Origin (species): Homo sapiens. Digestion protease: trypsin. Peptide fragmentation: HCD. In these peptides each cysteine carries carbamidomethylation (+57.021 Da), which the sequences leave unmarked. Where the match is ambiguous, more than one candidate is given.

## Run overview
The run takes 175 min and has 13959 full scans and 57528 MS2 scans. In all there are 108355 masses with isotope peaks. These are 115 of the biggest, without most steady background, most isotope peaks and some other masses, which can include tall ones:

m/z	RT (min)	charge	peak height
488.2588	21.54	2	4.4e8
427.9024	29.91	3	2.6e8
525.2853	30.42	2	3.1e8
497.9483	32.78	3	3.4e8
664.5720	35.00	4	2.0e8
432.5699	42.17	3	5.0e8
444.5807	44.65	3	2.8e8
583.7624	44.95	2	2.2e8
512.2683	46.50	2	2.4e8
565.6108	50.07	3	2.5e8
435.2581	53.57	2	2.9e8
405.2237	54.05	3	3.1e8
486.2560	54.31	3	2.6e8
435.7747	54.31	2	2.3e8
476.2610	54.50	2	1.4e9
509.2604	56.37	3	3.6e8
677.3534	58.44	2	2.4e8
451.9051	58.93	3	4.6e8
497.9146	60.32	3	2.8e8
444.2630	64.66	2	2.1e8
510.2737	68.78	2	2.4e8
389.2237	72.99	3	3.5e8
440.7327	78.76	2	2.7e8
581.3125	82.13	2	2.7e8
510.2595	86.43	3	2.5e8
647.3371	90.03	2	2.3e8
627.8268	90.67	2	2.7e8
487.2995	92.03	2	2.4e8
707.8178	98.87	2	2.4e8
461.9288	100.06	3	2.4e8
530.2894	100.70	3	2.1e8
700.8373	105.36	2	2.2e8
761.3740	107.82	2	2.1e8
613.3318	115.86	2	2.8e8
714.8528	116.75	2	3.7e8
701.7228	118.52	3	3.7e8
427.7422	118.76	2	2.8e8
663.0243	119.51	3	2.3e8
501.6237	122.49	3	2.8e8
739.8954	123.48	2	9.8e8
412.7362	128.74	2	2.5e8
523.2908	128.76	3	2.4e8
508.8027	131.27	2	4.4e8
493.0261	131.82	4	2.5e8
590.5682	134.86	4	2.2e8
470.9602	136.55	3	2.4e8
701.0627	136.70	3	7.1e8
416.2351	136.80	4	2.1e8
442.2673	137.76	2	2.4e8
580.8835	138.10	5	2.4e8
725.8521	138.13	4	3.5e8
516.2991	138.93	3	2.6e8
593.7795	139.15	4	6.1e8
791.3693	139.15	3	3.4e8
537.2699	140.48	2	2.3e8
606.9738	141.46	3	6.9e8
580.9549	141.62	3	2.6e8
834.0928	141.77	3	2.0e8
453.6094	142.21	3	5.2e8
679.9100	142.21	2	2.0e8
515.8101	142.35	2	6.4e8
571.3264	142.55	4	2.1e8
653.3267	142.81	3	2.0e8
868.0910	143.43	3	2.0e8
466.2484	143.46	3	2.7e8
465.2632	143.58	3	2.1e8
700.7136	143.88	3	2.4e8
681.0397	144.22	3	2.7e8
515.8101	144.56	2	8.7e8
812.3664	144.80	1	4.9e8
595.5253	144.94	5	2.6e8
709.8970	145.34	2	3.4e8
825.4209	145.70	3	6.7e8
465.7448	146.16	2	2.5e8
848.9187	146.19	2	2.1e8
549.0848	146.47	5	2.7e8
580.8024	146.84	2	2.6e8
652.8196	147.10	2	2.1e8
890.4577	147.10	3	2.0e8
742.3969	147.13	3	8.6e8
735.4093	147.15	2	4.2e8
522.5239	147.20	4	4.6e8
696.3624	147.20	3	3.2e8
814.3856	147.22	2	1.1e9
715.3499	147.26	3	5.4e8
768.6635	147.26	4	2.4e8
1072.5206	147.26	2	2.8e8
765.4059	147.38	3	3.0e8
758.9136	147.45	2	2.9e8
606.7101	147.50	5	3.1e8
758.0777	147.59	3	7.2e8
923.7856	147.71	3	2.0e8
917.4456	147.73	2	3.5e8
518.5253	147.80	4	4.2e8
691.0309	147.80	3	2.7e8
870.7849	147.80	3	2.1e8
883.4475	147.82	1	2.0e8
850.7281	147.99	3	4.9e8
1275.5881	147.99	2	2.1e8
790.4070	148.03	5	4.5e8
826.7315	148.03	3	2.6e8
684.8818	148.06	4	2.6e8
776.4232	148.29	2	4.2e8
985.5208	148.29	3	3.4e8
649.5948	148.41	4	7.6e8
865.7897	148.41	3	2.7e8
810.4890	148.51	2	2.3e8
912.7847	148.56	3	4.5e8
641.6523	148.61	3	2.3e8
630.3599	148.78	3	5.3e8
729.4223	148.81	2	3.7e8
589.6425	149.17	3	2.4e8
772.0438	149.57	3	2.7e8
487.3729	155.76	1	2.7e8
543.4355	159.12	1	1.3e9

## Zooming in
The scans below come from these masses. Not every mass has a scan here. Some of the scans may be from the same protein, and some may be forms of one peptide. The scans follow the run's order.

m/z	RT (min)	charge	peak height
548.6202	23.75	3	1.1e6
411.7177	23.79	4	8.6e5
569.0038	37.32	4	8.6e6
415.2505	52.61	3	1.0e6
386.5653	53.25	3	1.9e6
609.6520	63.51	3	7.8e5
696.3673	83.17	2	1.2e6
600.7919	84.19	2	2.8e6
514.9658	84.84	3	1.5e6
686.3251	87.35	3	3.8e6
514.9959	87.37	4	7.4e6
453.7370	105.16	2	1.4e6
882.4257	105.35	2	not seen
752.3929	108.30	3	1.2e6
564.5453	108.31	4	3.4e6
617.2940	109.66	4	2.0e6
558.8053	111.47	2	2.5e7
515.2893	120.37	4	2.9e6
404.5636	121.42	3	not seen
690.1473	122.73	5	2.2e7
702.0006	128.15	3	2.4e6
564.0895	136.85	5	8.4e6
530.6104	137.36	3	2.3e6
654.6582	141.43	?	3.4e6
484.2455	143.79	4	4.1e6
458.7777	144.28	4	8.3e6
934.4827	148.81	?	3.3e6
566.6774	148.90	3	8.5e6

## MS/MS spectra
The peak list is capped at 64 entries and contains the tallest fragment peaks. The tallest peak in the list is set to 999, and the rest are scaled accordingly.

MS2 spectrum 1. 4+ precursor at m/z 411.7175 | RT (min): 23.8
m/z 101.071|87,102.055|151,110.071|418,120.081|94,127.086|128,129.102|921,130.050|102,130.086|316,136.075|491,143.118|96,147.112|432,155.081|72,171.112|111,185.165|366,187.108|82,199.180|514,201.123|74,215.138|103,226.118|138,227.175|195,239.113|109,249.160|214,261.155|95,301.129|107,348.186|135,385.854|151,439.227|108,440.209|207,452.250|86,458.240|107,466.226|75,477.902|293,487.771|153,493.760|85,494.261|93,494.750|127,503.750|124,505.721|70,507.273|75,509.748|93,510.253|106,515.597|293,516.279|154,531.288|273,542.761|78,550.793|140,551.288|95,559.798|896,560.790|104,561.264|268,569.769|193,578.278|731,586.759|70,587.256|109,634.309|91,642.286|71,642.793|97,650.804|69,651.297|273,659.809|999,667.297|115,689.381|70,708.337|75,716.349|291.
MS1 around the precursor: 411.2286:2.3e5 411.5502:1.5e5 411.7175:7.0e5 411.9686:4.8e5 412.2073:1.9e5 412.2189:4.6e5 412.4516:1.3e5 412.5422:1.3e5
Assignment: VLLYHREQEQSNK 0.95
Matched peaks: 147.112 [y1] | 261.155 [y2] | 348.186 [y3] | 509.748 [y8^2+] | 578.278 [y9^2+] | 385.854 [y9^3+] | 659.809 [y10^2+] | 440.209 [y10^3+] | 716.349 [y11^2+] | 477.902 [y11^3+] | 515.597 [y12^3+] | 129.102 [y1-H2O] | 130.086 [y1-NH3] | 569.769 [y9-NH3^2+] | 650.804 [y10-H2O^2+] | 651.297 [y10-NH3^2+] | 185.165 [a2] | 199.180 [int(LL-CO)] | 227.175 [int(LL)] | 301.129 [int(YH)] | 101.071 [imm Q] | 102.055 [imm E] | 110.071 [imm H] | 136.075 [imm Y] | 510.253 [y8^2+ 13C]

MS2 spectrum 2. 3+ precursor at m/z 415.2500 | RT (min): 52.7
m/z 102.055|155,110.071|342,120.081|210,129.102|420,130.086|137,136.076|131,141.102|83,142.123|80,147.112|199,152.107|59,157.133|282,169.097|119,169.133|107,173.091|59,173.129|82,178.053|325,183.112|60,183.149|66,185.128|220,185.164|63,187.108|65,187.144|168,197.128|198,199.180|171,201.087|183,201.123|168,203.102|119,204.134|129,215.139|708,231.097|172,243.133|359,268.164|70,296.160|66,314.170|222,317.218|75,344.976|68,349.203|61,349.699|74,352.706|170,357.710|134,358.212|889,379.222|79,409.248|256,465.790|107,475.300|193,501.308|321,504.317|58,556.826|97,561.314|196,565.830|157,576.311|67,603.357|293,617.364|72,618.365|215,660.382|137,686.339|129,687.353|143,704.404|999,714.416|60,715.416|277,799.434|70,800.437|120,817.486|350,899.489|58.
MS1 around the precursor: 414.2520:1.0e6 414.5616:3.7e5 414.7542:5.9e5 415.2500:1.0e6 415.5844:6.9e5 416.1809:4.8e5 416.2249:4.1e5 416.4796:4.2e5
Assignment: LEALITQTRAK 0.99
Matched peaks: 147.112 [y1] | 475.300 [y4] | 603.357 [y5] | 704.404 [y6] | 352.706 [y6^2+] | 817.486 [y7] | 409.248 [y7^2+] | 465.790 [y8^2+] | 501.308 [y9^2+] | 565.830 [y10^2+] | 243.133 [b2] | 314.170 [b3] | 129.102 [y1-H2O] | 130.086 [y1-NH3] | 201.123 [y2-NH3] | 556.826 [y10-H2O^2+] | 296.160 [b3-H2O] | 215.139 [a2] | 157.133 [int(AL-CO)] | 173.091 [int(EA-CO)] | 185.128 [int(AL)] | 201.087 [int(EA)] | 102.055 [imm E]

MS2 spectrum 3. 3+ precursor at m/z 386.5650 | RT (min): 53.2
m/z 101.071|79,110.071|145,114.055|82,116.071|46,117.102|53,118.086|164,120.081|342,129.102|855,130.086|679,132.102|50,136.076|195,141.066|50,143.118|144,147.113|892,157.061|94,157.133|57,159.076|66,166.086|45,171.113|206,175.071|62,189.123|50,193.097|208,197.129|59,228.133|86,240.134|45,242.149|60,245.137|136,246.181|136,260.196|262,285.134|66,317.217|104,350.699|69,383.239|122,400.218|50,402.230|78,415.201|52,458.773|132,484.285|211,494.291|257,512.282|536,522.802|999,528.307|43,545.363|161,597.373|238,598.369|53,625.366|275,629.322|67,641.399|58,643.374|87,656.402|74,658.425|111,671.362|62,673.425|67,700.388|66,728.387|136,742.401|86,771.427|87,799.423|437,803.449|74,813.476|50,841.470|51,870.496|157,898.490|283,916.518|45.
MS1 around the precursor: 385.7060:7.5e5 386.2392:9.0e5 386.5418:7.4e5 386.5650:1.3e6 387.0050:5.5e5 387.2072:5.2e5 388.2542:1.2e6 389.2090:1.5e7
Assignment: LGAICRAVAVK 0.99
Matched peaks: 147.113 [y1] | 246.181 [y2] | 317.217 [y3] | 803.449 [y7] | 402.230 [y7^2+] | 458.773 [y8^2+] | 494.291 [y9^2+] | 522.802 [y10^2+] | 171.113 [b2] | 242.149 [b3] | 671.362 [b6] | 742.401 [b7] | 841.470 [b8] | 129.102 [y1-H2O] | 130.086 [y1-NH3] | 143.118 [a2] | 643.374 [a6] | 813.476 [a8]

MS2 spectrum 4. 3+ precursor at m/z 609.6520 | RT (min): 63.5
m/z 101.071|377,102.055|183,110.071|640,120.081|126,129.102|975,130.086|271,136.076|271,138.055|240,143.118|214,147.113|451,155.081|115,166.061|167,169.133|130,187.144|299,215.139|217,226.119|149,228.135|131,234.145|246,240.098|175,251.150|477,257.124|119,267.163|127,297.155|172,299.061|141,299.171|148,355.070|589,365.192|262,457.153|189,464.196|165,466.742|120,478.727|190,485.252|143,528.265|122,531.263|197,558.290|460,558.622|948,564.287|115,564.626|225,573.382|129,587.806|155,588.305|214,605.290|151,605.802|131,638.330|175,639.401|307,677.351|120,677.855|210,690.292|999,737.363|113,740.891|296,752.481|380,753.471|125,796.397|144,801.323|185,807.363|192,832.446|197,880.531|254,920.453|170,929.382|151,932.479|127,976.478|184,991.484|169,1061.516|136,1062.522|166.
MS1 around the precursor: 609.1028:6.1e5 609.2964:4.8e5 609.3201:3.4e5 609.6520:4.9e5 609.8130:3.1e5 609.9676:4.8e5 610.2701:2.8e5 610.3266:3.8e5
Assignment: GLQRALLQQQPEDDSK via the M+1 peak 0.99
Matched peaks: 147.113 [y1] | 234.145 [y2] | 464.196 [y4] | 690.292 [y6] | 299.171 [b3] | 639.401 [b6] | 752.481 [b7] | 880.531 [b8] | 129.102 [y1-H2O] | 130.086 [y1-NH3] | 801.323 [y7-NH3] | 929.382 [y8-NH3] | 143.118 [a2] | 457.153 [int(PEDD)] | 101.071 [imm Q] | 102.055 [imm E]

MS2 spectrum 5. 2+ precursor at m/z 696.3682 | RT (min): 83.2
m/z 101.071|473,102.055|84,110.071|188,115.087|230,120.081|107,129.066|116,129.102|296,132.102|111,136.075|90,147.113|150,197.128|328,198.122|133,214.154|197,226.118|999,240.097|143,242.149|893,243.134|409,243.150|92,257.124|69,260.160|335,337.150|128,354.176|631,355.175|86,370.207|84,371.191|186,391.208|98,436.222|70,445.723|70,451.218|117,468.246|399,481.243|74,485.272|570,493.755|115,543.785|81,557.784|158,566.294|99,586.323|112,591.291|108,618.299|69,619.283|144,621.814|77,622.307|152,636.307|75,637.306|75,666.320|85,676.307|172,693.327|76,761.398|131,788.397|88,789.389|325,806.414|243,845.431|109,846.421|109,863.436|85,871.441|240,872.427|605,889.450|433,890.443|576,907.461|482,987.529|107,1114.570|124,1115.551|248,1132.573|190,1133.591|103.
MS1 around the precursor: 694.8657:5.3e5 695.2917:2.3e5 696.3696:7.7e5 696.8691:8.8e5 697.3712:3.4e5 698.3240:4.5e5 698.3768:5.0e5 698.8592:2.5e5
Assignment: QLEQHGLTPQQI 0.99
Matched peaks: 132.102 [y1] | 260.160 [y2] | 485.272 [y4] | 586.323 [y5] | 242.149 [b2] | 371.191 [b3] | 636.307 [b5] | 693.327 [b6] | 806.414 [b7] | 907.461 [b8] | 1132.573 [b10] | 243.134 [y2-NH3] | 370.207 [y3-H2O] | 468.246 [y4-NH3] | 481.243 [b4-H2O] | 618.299 [b5-H2O] | 619.283 [b5-NH3] | 676.307 [b6-NH3] | 788.397 [b7-H2O] | 789.389 [b7-NH3] | 889.450 [b8-H2O] | 890.443 [b8-NH3] | 445.723 [b8-NH3^2+] | 493.755 [b9-H2O^2+] | 1114.570 [b10-H2O] | 1115.551 [b10-NH3] | 557.784 [b10-H2O^2+] | 621.814 [b11-H2O^2+] | 622.307 [b11-NH3^2+] | 101.071 [a1] | 214.154 [a2] | 198.122 [int(PQ-CO)] | 226.118 [int(PQ)] | 257.124 [int(QQ)] | 354.176 [int(PQQ)] | 102.055 [imm E] | 110.071 [imm H]

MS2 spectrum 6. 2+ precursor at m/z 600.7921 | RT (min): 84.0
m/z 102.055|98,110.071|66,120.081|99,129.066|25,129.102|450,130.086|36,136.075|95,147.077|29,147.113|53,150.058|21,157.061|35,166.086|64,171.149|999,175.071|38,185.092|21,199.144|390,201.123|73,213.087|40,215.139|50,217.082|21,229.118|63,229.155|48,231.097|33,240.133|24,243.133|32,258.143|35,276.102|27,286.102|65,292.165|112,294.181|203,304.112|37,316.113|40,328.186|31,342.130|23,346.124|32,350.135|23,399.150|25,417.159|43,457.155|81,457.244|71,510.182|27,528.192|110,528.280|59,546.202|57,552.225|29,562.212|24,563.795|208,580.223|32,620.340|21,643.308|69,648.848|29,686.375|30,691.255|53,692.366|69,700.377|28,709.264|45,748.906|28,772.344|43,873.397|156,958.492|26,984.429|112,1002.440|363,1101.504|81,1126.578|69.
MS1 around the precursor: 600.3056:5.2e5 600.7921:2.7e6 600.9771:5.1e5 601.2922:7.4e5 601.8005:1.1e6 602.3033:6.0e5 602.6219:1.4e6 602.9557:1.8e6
Assignment: VVETEDAYKF 0.99
Matched peaks: 166.086 [y1] | 294.181 [y2] | 457.244 [y3] | 528.280 [y4] | 643.308 [y5] | 772.344 [y6] | 873.397 [y7] | 1002.440 [y8] | 1101.504 [y9] | 199.144 [b2] | 328.186 [b3] | 984.429 [y8-H2O] | 171.149 [a2] | 201.123 [int(VE-CO)] | 213.087 [int(ET-H2O)] | 229.118 [int(VE)] | 231.097 [int(ET)] | 292.165 [int(YK)] | 316.113 [int(EDA)] | 346.124 [int(TED)] | 350.135 [int(DAY)] | 417.159 [int(TEDA)] | 102.055 [imm E] | 120.081 [imm F] | 136.075 [imm Y]

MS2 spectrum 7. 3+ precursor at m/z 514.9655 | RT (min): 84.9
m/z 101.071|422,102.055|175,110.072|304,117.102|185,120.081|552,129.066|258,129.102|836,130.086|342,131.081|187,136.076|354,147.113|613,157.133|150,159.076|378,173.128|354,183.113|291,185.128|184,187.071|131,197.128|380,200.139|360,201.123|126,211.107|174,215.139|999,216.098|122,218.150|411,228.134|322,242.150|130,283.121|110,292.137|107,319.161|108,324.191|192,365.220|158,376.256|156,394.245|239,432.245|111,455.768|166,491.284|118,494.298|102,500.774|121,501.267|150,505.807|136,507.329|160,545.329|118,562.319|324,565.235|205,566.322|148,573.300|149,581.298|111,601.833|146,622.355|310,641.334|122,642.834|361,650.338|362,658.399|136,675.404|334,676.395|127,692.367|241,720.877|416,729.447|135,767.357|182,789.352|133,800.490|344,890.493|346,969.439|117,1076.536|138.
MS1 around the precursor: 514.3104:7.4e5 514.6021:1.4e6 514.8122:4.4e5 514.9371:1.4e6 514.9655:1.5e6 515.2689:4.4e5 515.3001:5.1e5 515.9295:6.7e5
Assignment: QVLALQSQLADTKK 0.99
Matched peaks: 147.113 [y1] | 376.256 [y3] | 491.284 [y4] | 562.319 [y5] | 675.404 [y6] | 890.493 [y8] | 566.322 [y10^2+] | 228.134 [b2] | 129.102 [y1-H2O] | 130.086 [y1-NH3] | 500.774 [y9-H2O^2+] | 501.267 [y9-NH3^2+] | 211.107 [b2-NH3] | 324.191 [b3-NH3] | 394.245 [b4-H2O] | 507.329 [b5-H2O] | 101.071 [a1] | 200.139 [a2]

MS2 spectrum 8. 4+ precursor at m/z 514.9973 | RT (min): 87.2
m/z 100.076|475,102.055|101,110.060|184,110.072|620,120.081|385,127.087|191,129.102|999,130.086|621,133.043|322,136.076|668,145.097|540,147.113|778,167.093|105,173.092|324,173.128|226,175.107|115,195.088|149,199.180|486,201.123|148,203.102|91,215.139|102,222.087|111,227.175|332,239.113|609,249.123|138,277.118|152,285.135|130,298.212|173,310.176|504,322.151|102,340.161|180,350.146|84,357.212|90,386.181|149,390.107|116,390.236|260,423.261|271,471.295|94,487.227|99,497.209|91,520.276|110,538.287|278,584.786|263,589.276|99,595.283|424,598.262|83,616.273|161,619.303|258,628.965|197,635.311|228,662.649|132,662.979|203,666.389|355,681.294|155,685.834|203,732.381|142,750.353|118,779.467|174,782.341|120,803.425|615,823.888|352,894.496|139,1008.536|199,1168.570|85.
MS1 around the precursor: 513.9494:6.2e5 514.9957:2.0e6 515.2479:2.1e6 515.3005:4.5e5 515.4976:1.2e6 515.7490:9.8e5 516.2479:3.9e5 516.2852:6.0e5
Assignment: ATTHFETTCDDIKNIYK 0.99
Matched peaks: 147.113 [y1] | 310.176 [y2] | 423.261 [y3] | 1008.536 [y8] | 1168.570 [y9] | 584.786 [y9^2+] | 635.311 [y10^2+] | 685.834 [y11^2+] | 750.353 [y12^2+] | 823.888 [y13^2+] | 595.283 [y14^3+] | 628.965 [y15^3+] | 662.649 [y16^3+] | 173.092 [b2] | 129.102 [y1-H2O] | 130.086 [y1-NH3] | 520.276 [y4-NH3] | 145.097 [a2] | 175.107 [int(TT-CO)] | 203.102 [int(TT)] | 239.113 [int(TH)] | 249.123 [int(FE-CO)] | 277.118 [int(FE)] | 285.135 [int(HF)] | 322.151 [int(TTH-H2O)] | 340.161 [int(TTH)] | 357.212 [int(DIK)] | 386.181 [int(THF)] | 487.227 [int(TTHF)] | 102.055 [imm E] | 110.072 [imm H] | 120.081 [imm F] | 133.043 [imm C(cam)] | 136.076 [imm Y] | 662.979 [y16^3+ 13C]

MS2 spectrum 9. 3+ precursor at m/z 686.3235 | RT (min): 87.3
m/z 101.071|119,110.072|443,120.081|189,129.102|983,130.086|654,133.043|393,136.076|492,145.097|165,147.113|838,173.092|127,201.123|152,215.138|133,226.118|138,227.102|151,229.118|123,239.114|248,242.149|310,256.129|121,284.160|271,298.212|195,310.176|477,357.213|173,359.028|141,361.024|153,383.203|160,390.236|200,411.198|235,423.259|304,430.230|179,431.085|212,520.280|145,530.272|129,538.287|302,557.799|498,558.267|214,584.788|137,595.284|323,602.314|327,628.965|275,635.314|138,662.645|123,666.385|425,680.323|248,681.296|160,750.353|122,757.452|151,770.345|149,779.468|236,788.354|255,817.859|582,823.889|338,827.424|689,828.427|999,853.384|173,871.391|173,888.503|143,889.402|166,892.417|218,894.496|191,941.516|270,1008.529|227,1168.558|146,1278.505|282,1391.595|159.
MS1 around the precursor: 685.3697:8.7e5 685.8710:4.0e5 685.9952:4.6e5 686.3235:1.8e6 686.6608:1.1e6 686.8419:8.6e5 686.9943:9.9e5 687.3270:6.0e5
Same neutral mass as scan 8, at another charge and at about the same time. Recurring here: scan 8's y9, y9^2+, y10^2+, y12^2+, y13^2+, y14^3+, y15^3+ and y16^3+.
Assignment: ATTHFETTCDDIKNIYK 0.99
Matched peaks: 147.113 [y1] | 310.176 [y2] | 423.259 [y3] | 1008.529 [y8] | 1168.558 [y9] | 584.788 [y9^2+] | 635.314 [y10^2+] | 750.353 [y12^2+] | 823.889 [y13^2+] | 892.417 [y14^2+] | 595.284 [y14^3+] | 628.965 [y15^3+] | 662.645 [y16^3+] | 173.092 [b2] | 411.198 [b4] | 558.267 [b5] | 788.354 [b7] | 889.402 [b8] | 817.859 [b14^2+] | 129.102 [y1-H2O] | 130.086 [y1-NH3] | 520.280 [y4-NH3] | 256.129 [b3-H2O] | 770.345 [b7-H2O] | 871.391 [b8-H2O] | 145.097 [a2] | 383.203 [a4] | 530.272 [a5] | 680.323 [p-H2O^3+] | 201.123 [int(DI-CO)] | 229.118 [int(DI)] | 239.114 [int(TH)] | 357.213 [int(DIK)] | 110.072 [imm H] | 120.081 [imm F] | 133.043 [imm C(cam)] | 136.076 [imm Y]

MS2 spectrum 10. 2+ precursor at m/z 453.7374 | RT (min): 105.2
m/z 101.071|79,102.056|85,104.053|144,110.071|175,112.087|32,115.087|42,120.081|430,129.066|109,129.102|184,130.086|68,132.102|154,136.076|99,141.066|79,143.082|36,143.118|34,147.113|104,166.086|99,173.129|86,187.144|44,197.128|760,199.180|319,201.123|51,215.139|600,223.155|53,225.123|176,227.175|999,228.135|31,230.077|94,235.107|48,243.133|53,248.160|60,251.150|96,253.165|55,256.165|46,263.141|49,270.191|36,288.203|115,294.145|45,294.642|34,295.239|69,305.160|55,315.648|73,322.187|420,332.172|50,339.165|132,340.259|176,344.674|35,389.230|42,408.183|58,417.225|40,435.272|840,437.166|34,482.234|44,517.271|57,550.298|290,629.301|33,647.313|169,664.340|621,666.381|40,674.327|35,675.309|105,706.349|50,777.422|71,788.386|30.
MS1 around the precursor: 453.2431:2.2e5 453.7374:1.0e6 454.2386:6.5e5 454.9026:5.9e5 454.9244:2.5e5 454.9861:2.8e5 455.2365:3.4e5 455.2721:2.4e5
Assignment: ELNDIRF 0.99
Matched peaks: 166.086 [y1] | 322.187 [y2] | 435.272 [y3] | 550.298 [y4] | 664.340 [y5] | 777.422 [y6] | 243.133 [b2] | 305.160 [y2-NH3] | 647.313 [y5-NH3] | 225.123 [b2-H2O] | 339.165 [b3-H2O] | 102.056 [a1] | 215.139 [a2] | 228.135 [int(LN)] | 230.077 [int(ND)] | 270.191 [int(IR)] | 112.087 [imm R-NH3] | 120.081 [imm F]

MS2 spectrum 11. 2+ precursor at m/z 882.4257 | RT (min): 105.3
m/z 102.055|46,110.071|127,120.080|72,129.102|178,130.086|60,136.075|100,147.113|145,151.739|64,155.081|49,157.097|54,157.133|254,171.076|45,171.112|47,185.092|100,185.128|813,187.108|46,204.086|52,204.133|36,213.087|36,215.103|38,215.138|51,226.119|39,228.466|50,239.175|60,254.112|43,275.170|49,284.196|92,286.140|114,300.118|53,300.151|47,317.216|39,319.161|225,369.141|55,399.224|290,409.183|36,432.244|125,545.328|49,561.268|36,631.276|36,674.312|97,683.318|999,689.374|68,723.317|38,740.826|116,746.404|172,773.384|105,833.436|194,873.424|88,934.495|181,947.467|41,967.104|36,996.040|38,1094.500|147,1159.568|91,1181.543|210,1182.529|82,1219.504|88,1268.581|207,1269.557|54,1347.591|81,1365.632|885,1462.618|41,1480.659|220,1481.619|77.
Assignment: LAVDPSSCTSGGSLLGDK 0.99
Matched peaks: 147.113 [y1] | 319.161 [y3] | 432.244 [y4] | 545.328 [y5] | 746.404 [y8] | 833.436 [y9] | 1181.543 [y12] | 1268.581 [y13] | 1365.632 [y14] | 683.318 [y14^2+] | 1480.659 [y15] | 740.826 [y15^2+] | 185.128 [b2] | 284.196 [b3] | 399.224 [b4] | 129.102 [y1-H2O] | 130.086 [y1-NH3] | 674.312 [y14-H2O^2+] | 157.133 [a2] | 873.424 [p-H2O^2+] | 157.097 [int(PS-CO)] | 171.112 [int(AV)] | 185.092 [int(PS)] | 187.108 [int(VD-CO)] | 213.087 [int(DP)] | 215.103 [int(VD)] | 286.140 [int(AVD)] | 300.118 [int(DPS)]

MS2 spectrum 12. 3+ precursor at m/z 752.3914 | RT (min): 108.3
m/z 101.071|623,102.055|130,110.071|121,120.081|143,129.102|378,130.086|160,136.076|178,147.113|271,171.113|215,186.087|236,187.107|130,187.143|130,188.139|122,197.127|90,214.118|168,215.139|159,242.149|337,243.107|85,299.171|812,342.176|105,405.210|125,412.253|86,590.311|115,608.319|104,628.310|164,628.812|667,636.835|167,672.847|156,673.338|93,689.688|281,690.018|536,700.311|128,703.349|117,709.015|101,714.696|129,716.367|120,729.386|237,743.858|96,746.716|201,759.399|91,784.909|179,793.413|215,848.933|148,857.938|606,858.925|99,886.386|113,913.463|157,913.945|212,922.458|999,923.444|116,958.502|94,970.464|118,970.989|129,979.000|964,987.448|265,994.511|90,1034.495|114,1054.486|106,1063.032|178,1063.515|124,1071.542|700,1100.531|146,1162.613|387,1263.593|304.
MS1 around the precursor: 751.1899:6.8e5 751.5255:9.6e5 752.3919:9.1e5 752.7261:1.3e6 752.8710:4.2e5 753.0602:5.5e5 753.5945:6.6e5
Assignment: IGQLEEQLEQEAKERAAANK 0.99
Matched peaks: 147.113 [y1] | 608.319 [y11^2+] | 672.847 [y12^2+] | 729.386 [y13^2+] | 793.413 [y14^2+] | 857.938 [y15^2+] | 922.458 [y16^2+] | 979.000 [y17^2+] | 1071.542 [y19^2+] | 714.696 [y19^3+] | 171.113 [b2] | 299.171 [b3] | 412.253 [b4] | 129.102 [y1-H2O] | 130.086 [y1-NH3] | 784.909 [y14-NH3^2+] | 848.933 [y15-H2O^2+] | 913.463 [y16-H2O^2+] | 913.945 [y16-NH3^2+] | 1063.032 [y19-NH3^2+] | 746.716 [p-NH3^3+] | 186.087 [int(GQ)] | 214.118 [int(AAA)] | 242.149 [int(QL)] | 101.071 [imm Q] | 102.055 [imm E]

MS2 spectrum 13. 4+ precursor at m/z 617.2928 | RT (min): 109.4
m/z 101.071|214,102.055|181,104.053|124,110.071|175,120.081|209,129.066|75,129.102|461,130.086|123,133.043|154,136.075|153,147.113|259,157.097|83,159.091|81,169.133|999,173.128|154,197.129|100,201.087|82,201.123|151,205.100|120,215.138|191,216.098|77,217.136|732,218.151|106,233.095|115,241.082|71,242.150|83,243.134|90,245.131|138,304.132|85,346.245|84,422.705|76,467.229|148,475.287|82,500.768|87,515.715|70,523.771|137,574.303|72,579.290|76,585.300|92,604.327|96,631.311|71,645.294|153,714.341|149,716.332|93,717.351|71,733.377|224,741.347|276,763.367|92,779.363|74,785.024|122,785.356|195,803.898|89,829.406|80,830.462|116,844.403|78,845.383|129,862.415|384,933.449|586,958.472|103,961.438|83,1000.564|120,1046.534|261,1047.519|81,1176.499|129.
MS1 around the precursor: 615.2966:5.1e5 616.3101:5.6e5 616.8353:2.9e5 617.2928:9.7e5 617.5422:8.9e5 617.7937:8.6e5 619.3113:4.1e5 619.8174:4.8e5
Assignment: LMEDRIAECSSQLAEEEEKAK 0.99
Matched peaks: 147.113 [y1] | 218.151 [y2] | 346.245 [y3] | 475.287 [y4] | 604.327 [y5] | 733.377 [y6] | 862.415 [y7] | 933.449 [y8] | 467.229 [y8^2+] | 1046.534 [y9] | 523.771 [y9^2+] | 631.311 [y11^2+] | 741.347 [y19^3+] | 785.024 [y20^3+] | 245.131 [b2] | 958.472 [b8] | 129.102 [y1-H2O] | 130.086 [y1-NH3] | 201.123 [y2-NH3] | 844.403 [y7-H2O] | 845.383 [y7-NH3] | 422.705 [y7-H2O^2+] | 579.290 [y10-NH3^2+] | 217.136 [a2] | 201.087 [int(AE)] | 216.098 [int(SQ)] | 242.150 [int(QL)] | 101.071 [imm Q] | 102.055 [imm E] | 104.053 [imm M] | 133.043 [imm C(cam)] | 785.356 [y20^3+ 13C]

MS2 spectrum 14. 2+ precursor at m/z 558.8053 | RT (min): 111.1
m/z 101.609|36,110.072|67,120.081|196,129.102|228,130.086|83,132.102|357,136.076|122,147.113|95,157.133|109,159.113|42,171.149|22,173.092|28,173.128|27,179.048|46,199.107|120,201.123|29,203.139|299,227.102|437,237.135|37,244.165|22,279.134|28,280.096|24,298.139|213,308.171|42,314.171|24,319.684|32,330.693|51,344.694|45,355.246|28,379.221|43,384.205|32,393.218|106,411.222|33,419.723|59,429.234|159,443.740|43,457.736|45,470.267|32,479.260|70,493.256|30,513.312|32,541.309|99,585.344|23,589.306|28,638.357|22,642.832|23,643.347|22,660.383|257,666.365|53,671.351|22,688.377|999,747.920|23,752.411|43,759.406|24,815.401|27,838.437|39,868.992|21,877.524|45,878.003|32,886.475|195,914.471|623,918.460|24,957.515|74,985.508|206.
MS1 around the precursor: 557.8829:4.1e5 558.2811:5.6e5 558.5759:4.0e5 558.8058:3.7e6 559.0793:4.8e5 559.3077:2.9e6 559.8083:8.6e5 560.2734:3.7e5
Assignment: VVRDAFPEAI 0.99
Matched peaks: 132.102 [y1] | 203.139 [y2] | 429.234 [y4] | 918.460 [y8] | 355.246 [b3] | 470.267 [b4] | 541.309 [b5] | 688.377 [b6] | 344.694 [b6^2+] | 393.218 [b7^2+] | 914.471 [b8] | 457.736 [b8^2+] | 985.508 [b9] | 493.256 [b9^2+] | 314.171 [y3-H2O] | 411.222 [y4-H2O] | 671.351 [b6-NH3] | 171.149 [a2] | 513.312 [a5] | 660.383 [a6] | 886.475 [a8] | 957.515 [a9] | 199.107 [int(PE-CO)] | 227.102 [int(PE)] | 298.139 [int(PEA)] | 120.081 [imm F]

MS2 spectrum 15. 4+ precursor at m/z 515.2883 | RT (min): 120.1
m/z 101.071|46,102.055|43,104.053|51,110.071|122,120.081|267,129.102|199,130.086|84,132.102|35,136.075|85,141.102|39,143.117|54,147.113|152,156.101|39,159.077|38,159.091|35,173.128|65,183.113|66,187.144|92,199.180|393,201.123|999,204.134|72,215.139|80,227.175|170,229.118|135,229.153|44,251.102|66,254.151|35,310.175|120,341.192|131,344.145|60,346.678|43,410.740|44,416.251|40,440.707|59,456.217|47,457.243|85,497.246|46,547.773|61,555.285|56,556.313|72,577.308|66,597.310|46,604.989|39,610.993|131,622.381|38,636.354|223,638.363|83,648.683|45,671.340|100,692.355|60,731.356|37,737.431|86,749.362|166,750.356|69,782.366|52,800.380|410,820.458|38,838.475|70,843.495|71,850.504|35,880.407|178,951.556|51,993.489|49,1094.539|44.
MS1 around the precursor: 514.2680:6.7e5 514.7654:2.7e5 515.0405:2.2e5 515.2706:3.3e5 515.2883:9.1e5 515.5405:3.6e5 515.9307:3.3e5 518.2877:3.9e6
Assignment: unidentified

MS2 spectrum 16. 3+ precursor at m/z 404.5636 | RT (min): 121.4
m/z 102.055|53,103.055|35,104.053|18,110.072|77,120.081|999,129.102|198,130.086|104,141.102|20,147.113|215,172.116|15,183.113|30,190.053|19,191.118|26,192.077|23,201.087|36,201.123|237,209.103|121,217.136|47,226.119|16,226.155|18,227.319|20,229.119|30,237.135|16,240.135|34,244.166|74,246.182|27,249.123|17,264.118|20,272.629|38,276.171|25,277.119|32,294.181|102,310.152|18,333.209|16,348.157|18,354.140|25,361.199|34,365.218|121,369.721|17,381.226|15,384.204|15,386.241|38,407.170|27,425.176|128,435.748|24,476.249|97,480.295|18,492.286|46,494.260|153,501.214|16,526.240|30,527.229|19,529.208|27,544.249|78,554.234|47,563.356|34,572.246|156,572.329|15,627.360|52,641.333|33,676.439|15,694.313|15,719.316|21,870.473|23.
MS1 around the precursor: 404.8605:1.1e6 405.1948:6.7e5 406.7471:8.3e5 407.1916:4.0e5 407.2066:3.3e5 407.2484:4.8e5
Assignment: DLIDKFVHPK 0.99
Matched peaks: 147.113 [y1] | 244.166 [y2] | 381.226 [y3] | 191.118 [y3^2+] | 480.295 [y4] | 627.360 [y5] | 870.473 [y7] | 435.748 [y7^2+] | 492.286 [y8^2+] | 229.119 [b2] | 129.102 [y1-H2O] | 130.086 [y1-NH3] | 226.155 [y2-H2O] | 369.721 [y6-NH3^2+] | 476.249 [b8-NH3^2+] | 201.123 [a2] | 237.135 [int(VH)] | 276.171 [int(KF)] | 384.204 [int(FVH)] | 110.072 [imm H] | 120.081 [imm F]

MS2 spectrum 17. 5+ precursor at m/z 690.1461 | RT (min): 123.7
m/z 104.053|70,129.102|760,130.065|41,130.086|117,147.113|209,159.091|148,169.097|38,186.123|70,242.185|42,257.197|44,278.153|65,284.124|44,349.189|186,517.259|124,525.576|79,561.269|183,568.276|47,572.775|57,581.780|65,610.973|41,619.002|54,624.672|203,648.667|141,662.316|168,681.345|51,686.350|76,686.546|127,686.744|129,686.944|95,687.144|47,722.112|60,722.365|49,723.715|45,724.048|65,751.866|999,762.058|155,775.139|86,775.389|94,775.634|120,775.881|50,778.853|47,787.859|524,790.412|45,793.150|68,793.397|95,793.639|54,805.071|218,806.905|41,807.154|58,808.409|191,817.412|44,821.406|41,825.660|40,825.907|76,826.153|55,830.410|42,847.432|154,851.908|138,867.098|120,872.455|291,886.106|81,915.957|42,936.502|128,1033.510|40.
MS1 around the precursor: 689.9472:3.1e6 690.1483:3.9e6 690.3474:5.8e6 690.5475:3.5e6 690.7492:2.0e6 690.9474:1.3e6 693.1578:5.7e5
Assignment: unidentified

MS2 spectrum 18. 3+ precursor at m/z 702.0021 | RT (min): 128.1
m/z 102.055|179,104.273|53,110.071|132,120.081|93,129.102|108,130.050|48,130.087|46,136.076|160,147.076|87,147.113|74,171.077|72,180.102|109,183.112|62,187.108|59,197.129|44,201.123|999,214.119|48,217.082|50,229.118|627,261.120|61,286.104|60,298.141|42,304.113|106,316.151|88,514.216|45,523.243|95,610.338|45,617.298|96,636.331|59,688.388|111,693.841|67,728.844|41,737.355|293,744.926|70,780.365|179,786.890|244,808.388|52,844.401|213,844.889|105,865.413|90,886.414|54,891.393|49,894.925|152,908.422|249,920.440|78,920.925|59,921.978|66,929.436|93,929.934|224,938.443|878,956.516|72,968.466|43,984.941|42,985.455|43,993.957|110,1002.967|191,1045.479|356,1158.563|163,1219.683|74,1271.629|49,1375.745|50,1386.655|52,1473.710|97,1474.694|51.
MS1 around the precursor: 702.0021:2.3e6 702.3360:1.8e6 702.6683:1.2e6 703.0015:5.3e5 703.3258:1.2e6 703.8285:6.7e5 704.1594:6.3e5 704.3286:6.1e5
Assignment: VESTDVSDLLHQYREANQ 0.99
Matched peaks: 147.076 [y1] | 261.120 [y2] | 617.298 [y5] | 780.365 [y6] | 908.422 [y7] | 1045.479 [y8] | 523.243 [y8^2+] | 1158.563 [y9] | 636.331 [y10^2+] | 1386.655 [y11] | 693.841 [y11^2+] | 1473.710 [y12] | 737.355 [y12^2+] | 786.890 [y13^2+] | 844.401 [y14^2+] | 894.925 [y15^2+] | 938.443 [y16^2+] | 1002.967 [y17^2+] | 229.118 [b2] | 316.151 [b3] | 130.050 [y1-NH3] | 891.393 [y7-NH3] | 728.844 [y12-NH3^2+] | 886.414 [y15-NH3^2+] | 929.436 [y16-H2O^2+] | 929.934 [y16-NH3^2+] | 993.957 [y17-H2O^2+] | 298.141 [b3-H2O] | 514.216 [b5-H2O] | 201.123 [a2] | 187.108 [int(VS)] | 217.082 [int(ES)] | 286.104 [int(STD-H2O)] | 304.113 [int(STD)] | 102.055 [imm E] | 110.071 [imm H] | 136.076 [imm Y]

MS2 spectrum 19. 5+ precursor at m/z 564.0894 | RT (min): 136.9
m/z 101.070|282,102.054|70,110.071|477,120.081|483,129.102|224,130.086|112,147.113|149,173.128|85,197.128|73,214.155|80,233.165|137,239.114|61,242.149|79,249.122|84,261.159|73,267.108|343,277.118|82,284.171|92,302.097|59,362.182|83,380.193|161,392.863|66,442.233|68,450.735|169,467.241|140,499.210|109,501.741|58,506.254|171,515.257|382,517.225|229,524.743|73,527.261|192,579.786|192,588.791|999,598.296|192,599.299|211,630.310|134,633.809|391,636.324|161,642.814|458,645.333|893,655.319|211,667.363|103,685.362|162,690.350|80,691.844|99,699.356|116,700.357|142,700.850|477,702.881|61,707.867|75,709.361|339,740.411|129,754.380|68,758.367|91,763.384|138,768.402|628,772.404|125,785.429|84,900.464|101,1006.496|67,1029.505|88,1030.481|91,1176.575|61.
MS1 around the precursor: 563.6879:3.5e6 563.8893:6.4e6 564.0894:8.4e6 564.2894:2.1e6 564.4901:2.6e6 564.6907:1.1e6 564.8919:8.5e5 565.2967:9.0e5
Assignment: HELFAGIKDGESLQLFEQSSRSAHK via the M+2 peak 0.99
Matched peaks: 147.113 [y1] | 284.171 [y2] | 772.404 [y7] | 900.464 [y8] | 450.735 [y8^2+] | 1029.505 [y9] | 515.257 [y9^2+] | 1176.575 [y10] | 588.791 [y10^2+] | 392.863 [y10^3+] | 645.333 [y11^2+] | 709.361 [y12^2+] | 267.108 [b2] | 380.193 [b3] | 527.261 [b4] | 598.296 [b5] | 655.319 [b6] | 768.402 [b7] | 599.299 [b11^2+] | 642.814 [b12^2+] | 699.356 [b13^2+] | 763.384 [b14^2+] | 129.102 [y1-H2O] | 130.086 [y1-NH3] | 667.363 [y6-H2O] | 506.254 [y9-H2O^2+] | 579.786 [y10-H2O^2+] | 636.324 [y11-H2O^2+] | 700.357 [y12-H2O^2+] | 700.850 [y12-NH3^2+] | 362.182 [b3-H2O] | 633.809 [b12-H2O^2+] | 690.350 [b13-H2O^2+] | 754.380 [b14-H2O^2+] | 239.114 [a2] | 740.411 [a7] | 214.155 [int(LQ-CO)] | 233.165 [int(LF-CO)] | 242.149 [int(LQ)] | 249.122 [int(FE-CO)] | 261.159 [int(LF)] | 277.118 [int(FE)] | 302.097 [int(DGE)] | 101.070 [imm Q] | 102.054 [imm E] | 110.071 [imm H] | 120.081 [imm F]

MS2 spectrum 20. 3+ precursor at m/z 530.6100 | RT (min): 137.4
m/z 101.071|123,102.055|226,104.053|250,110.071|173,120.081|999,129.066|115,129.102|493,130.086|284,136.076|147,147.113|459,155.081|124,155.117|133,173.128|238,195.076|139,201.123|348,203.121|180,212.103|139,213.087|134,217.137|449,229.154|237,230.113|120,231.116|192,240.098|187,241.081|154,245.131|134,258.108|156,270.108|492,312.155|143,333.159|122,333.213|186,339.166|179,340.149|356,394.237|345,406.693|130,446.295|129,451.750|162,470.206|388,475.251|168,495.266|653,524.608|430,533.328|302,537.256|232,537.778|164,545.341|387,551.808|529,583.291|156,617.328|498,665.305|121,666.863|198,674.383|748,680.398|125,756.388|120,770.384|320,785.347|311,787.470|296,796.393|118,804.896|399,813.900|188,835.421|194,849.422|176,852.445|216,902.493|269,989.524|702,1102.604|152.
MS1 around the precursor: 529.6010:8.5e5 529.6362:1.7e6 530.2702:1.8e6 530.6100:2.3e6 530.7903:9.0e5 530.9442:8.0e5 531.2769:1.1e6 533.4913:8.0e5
Assignment: QEVMISDLEERLK 0.99
Matched peaks: 147.113 [y1] | 545.341 [y4] | 674.383 [y5] | 787.470 [y6] | 394.237 [y6^2+] | 902.493 [y7] | 451.750 [y7^2+] | 989.524 [y8] | 495.266 [y8^2+] | 1102.604 [y9] | 551.808 [y9^2+] | 617.328 [y10^2+] | 666.863 [y11^2+] | 258.108 [b2] | 129.102 [y1-H2O] | 130.086 [y1-NH3] | 240.098 [b2-H2O] | 241.081 [b2-NH3] | 339.166 [b3-H2O] | 340.149 [b3-NH3] | 470.206 [b4-H2O] | 583.291 [b5-H2O] | 785.347 [b7-H2O] | 101.071 [a1] | 230.113 [a2] | 524.608 [p-H2O^3+] | 173.128 [int(IS-CO)] | 201.123 [int(IS)] | 203.121 [int(VM-CO)] | 217.137 [int(MI-CO)] | 231.116 [int(VM)] | 245.131 [int(MI)] | 102.055 [imm E] | 104.053 [imm M]

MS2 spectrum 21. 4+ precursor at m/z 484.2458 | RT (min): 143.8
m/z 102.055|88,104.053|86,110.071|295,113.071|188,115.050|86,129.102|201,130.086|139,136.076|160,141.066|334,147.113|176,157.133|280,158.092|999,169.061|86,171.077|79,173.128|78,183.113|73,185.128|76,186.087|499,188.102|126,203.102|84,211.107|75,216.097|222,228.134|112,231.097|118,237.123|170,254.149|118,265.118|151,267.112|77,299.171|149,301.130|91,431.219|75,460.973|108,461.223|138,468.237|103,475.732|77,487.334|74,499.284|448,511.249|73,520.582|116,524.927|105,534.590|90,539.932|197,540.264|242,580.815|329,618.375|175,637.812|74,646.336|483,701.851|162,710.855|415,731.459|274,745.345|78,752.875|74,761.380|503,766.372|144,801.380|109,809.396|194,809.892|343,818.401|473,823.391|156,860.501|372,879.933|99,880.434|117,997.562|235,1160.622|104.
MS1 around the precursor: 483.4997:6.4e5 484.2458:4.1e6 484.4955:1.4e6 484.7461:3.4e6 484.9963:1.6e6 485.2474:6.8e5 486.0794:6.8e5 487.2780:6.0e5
Assignment: NAINTEMYHEIMRALK 0.99
Matched peaks: 147.113 [y1] | 487.334 [y4] | 618.375 [y5] | 731.459 [y6] | 860.501 [y7] | 997.562 [y8] | 499.284 [y8^2+] | 1160.622 [y9] | 580.815 [y9^2+] | 646.336 [y10^2+] | 710.855 [y11^2+] | 761.380 [y12^2+] | 818.401 [y13^2+] | 186.087 [b2] | 299.171 [b3] | 129.102 [y1-H2O] | 130.086 [y1-NH3] | 701.851 [y11-H2O^2+] | 809.396 [y13-H2O^2+] | 809.892 [y13-NH3^2+] | 169.061 [b2-NH3] | 158.092 [a2] | 157.133 [int(AI-CO)] | 185.128 [int(AI)] | 188.102 [int(NT-CO)] | 203.102 [int(TE-CO)] | 216.097 [int(NT)] | 228.134 [int(IN)] | 231.097 [int(TE)] | 301.130 [int(YH)] | 102.055 [imm E] | 104.053 [imm M] | 110.071 [imm H] | 136.076 [imm Y]

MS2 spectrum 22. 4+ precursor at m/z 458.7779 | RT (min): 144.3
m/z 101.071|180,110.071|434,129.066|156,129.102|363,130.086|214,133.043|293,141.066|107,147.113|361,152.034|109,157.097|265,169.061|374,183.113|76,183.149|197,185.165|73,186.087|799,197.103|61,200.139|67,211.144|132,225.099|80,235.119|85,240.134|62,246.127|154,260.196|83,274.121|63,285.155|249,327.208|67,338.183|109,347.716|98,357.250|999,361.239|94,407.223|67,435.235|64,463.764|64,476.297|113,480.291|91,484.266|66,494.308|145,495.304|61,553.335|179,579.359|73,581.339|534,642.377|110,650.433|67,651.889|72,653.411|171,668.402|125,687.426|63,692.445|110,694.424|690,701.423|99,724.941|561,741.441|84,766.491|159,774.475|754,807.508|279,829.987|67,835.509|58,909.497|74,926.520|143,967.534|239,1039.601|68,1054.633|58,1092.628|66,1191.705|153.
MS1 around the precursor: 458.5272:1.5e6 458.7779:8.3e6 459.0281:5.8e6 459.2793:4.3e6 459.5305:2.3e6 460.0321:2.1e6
Assignment: VGQVIRVICILSHPIK 0.99
Matched peaks: 147.113 [y1] | 260.196 [y2] | 357.250 [y3] | 494.308 [y4] | 581.339 [y5] | 694.424 [y6] | 347.716 [y6^2+] | 807.508 [y7] | 967.534 [y8] | 668.402 [y11^2+] | 724.941 [y12^2+] | 774.475 [y13^2+] | 157.097 [b2] | 285.155 [b3] | 653.411 [b6] | 327.208 [b6^2+] | 130.086 [y1-NH3] | 476.297 [y4-H2O] | 829.987 [y14-NH3^2+] | 129.102 [a2] | 183.149 [int(PI-CO)] | 186.087 [int(GQ)] | 197.103 [int(SH-CO)] | 211.144 [int(PI)] | 225.099 [int(SH)] | 235.119 [int(HP)] | 246.127 [int(IC-CO)] | 274.121 [int(IC)] | 338.183 [int(LSH)] | 435.235 [int(LSHP)] | 101.071 [imm Q] | 110.071 [imm H] | 133.043 [imm C(cam)]

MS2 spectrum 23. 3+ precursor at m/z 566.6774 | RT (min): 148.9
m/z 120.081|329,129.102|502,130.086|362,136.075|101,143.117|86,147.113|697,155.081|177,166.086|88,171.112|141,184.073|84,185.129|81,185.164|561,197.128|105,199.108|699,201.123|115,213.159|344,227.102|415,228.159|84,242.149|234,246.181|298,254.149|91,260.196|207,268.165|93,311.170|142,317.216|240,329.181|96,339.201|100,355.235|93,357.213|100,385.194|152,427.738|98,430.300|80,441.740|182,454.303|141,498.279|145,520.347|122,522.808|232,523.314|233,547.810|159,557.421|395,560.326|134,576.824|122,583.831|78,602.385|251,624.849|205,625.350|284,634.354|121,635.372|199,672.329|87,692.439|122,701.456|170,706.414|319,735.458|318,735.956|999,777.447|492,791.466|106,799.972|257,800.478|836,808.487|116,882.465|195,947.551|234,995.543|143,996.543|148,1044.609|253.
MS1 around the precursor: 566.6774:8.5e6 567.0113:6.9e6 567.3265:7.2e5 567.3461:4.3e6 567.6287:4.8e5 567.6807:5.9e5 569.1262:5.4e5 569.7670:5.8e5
Assignment: VLIGALSPGLAADFLLK 0.99
Matched peaks: 147.113 [y1] | 260.196 [y2] | 520.347 [y4] | 635.372 [y5] | 706.414 [y6] | 777.447 [y7] | 947.551 [y9] | 1044.609 [y10] | 522.808 [y10^2+] | 799.972 [y16^2+] | 213.159 [b2] | 454.303 [b5] | 808.487 [b9] | 129.102 [y1-H2O] | 130.086 [y1-NH3] | 791.466 [y16-NH3^2+] | 185.164 [a2] | 242.149 [int(IGA)] | 268.165 [int(PGL)] | 329.181 [int(GALS)] | 339.201 [int(PGLA)] | 355.235 [int(LIGA)] | 120.081 [imm F] | 523.314 [y10^2+ 13C]

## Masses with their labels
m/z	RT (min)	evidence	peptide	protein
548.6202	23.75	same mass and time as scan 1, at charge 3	VLLYHREQEQSNK	MMAA
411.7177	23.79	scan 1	VLLYHREQEQSNK	MMAA
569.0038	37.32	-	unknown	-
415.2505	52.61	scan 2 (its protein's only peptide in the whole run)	LEALITQTRAK	SRP68 (rests on one peptide)
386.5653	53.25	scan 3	LGAICRAVAVK	LONP2
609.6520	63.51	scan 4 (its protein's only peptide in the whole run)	GLQRALLQQQPEDDSK via the M+1 peak	SRP68 (rests on one peptide)
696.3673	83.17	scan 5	QLEQHGLTPQQI	LONP2
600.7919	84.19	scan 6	VVETEDAYKF	RAB35
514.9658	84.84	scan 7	QVLALQSQLADTKK	MYH10
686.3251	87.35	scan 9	ATTHFETTCDDIKNIYK	GDI2
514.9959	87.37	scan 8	ATTHFETTCDDIKNIYK	GDI2
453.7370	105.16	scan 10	ELNDIRF	OXSR1 (or a close relative)
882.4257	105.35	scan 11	LAVDPSSCTSGGSLLGDK	MMAA
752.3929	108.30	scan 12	IGQLEEQLEQEAKERAAANK	MYH10
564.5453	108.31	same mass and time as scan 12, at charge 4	IGQLEEQLEQEAKERAAANK	MYH10
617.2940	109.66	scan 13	LMEDRIAECSSQLAEEEEKAK	MYH10
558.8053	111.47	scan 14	VVRDAFPEAI	NDUFA9
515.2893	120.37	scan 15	unknown	-
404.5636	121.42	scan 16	DLIDKFVHPK	FARS2
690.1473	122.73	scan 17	unknown	-
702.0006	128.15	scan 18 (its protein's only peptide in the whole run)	VESTDVSDLLHQYREANQ	PSMB8 (rests on one peptide)
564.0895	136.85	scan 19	HELFAGIKDGESLQLFEQSSRSAHK via the M+2 peak	FARS2
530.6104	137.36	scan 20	QEVMISDLEERLK	MYH10
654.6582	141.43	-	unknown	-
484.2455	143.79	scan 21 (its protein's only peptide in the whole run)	NAINTEMYHEIMRALK	ECI2 (rests on one peptide)
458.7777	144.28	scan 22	VGQVIRVICILSHPIK	GDI2
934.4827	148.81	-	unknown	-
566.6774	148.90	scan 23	VLIGALSPGLAADFLLK	MMAA

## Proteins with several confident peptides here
- Scans 1, 11 and 23: 3 peptides of Methylmalonic aciduria type A protein, mitochondrial (MMAA, Q8IVH4). These scans cover residues 126-138, 177-194 and 396-412 of its 418 residues.
- Scans 2 and 4: 2 peptides of Signal recognition particle subunit SRP68 (SRP68, Q9UHB9). These scans cover residues 278-288 and 401-416 of its 627 residues.
- Scans 3 and 5: 2 peptides of Lon protease homolog 2, peroxisomal (LONP2, Q86WA8). These scans cover residues 530-541 and 568-578 of its 852 residues.
- Scans 7, 12, 13 and 20: 4 peptides of Myosin-10 (MYH10, P35580). These scans cover residues 1003-1023, 1032-1044, 1365-1378 and 1823-1842 of its 1976 residues.
- Scans 8, 9 and 22: 2 peptides of Rab GDP dissociation inhibitor beta (GDI2, P50395). These scans cover residues 294-309 and 406-422 of its 445 residues.
- Scans 16 and 19: 2 peptides of Phenylalanine--tRNA ligase, mitochondrial (FARS2, O95363). These scans cover residues 203-227 and 397-406 of its 451 residues.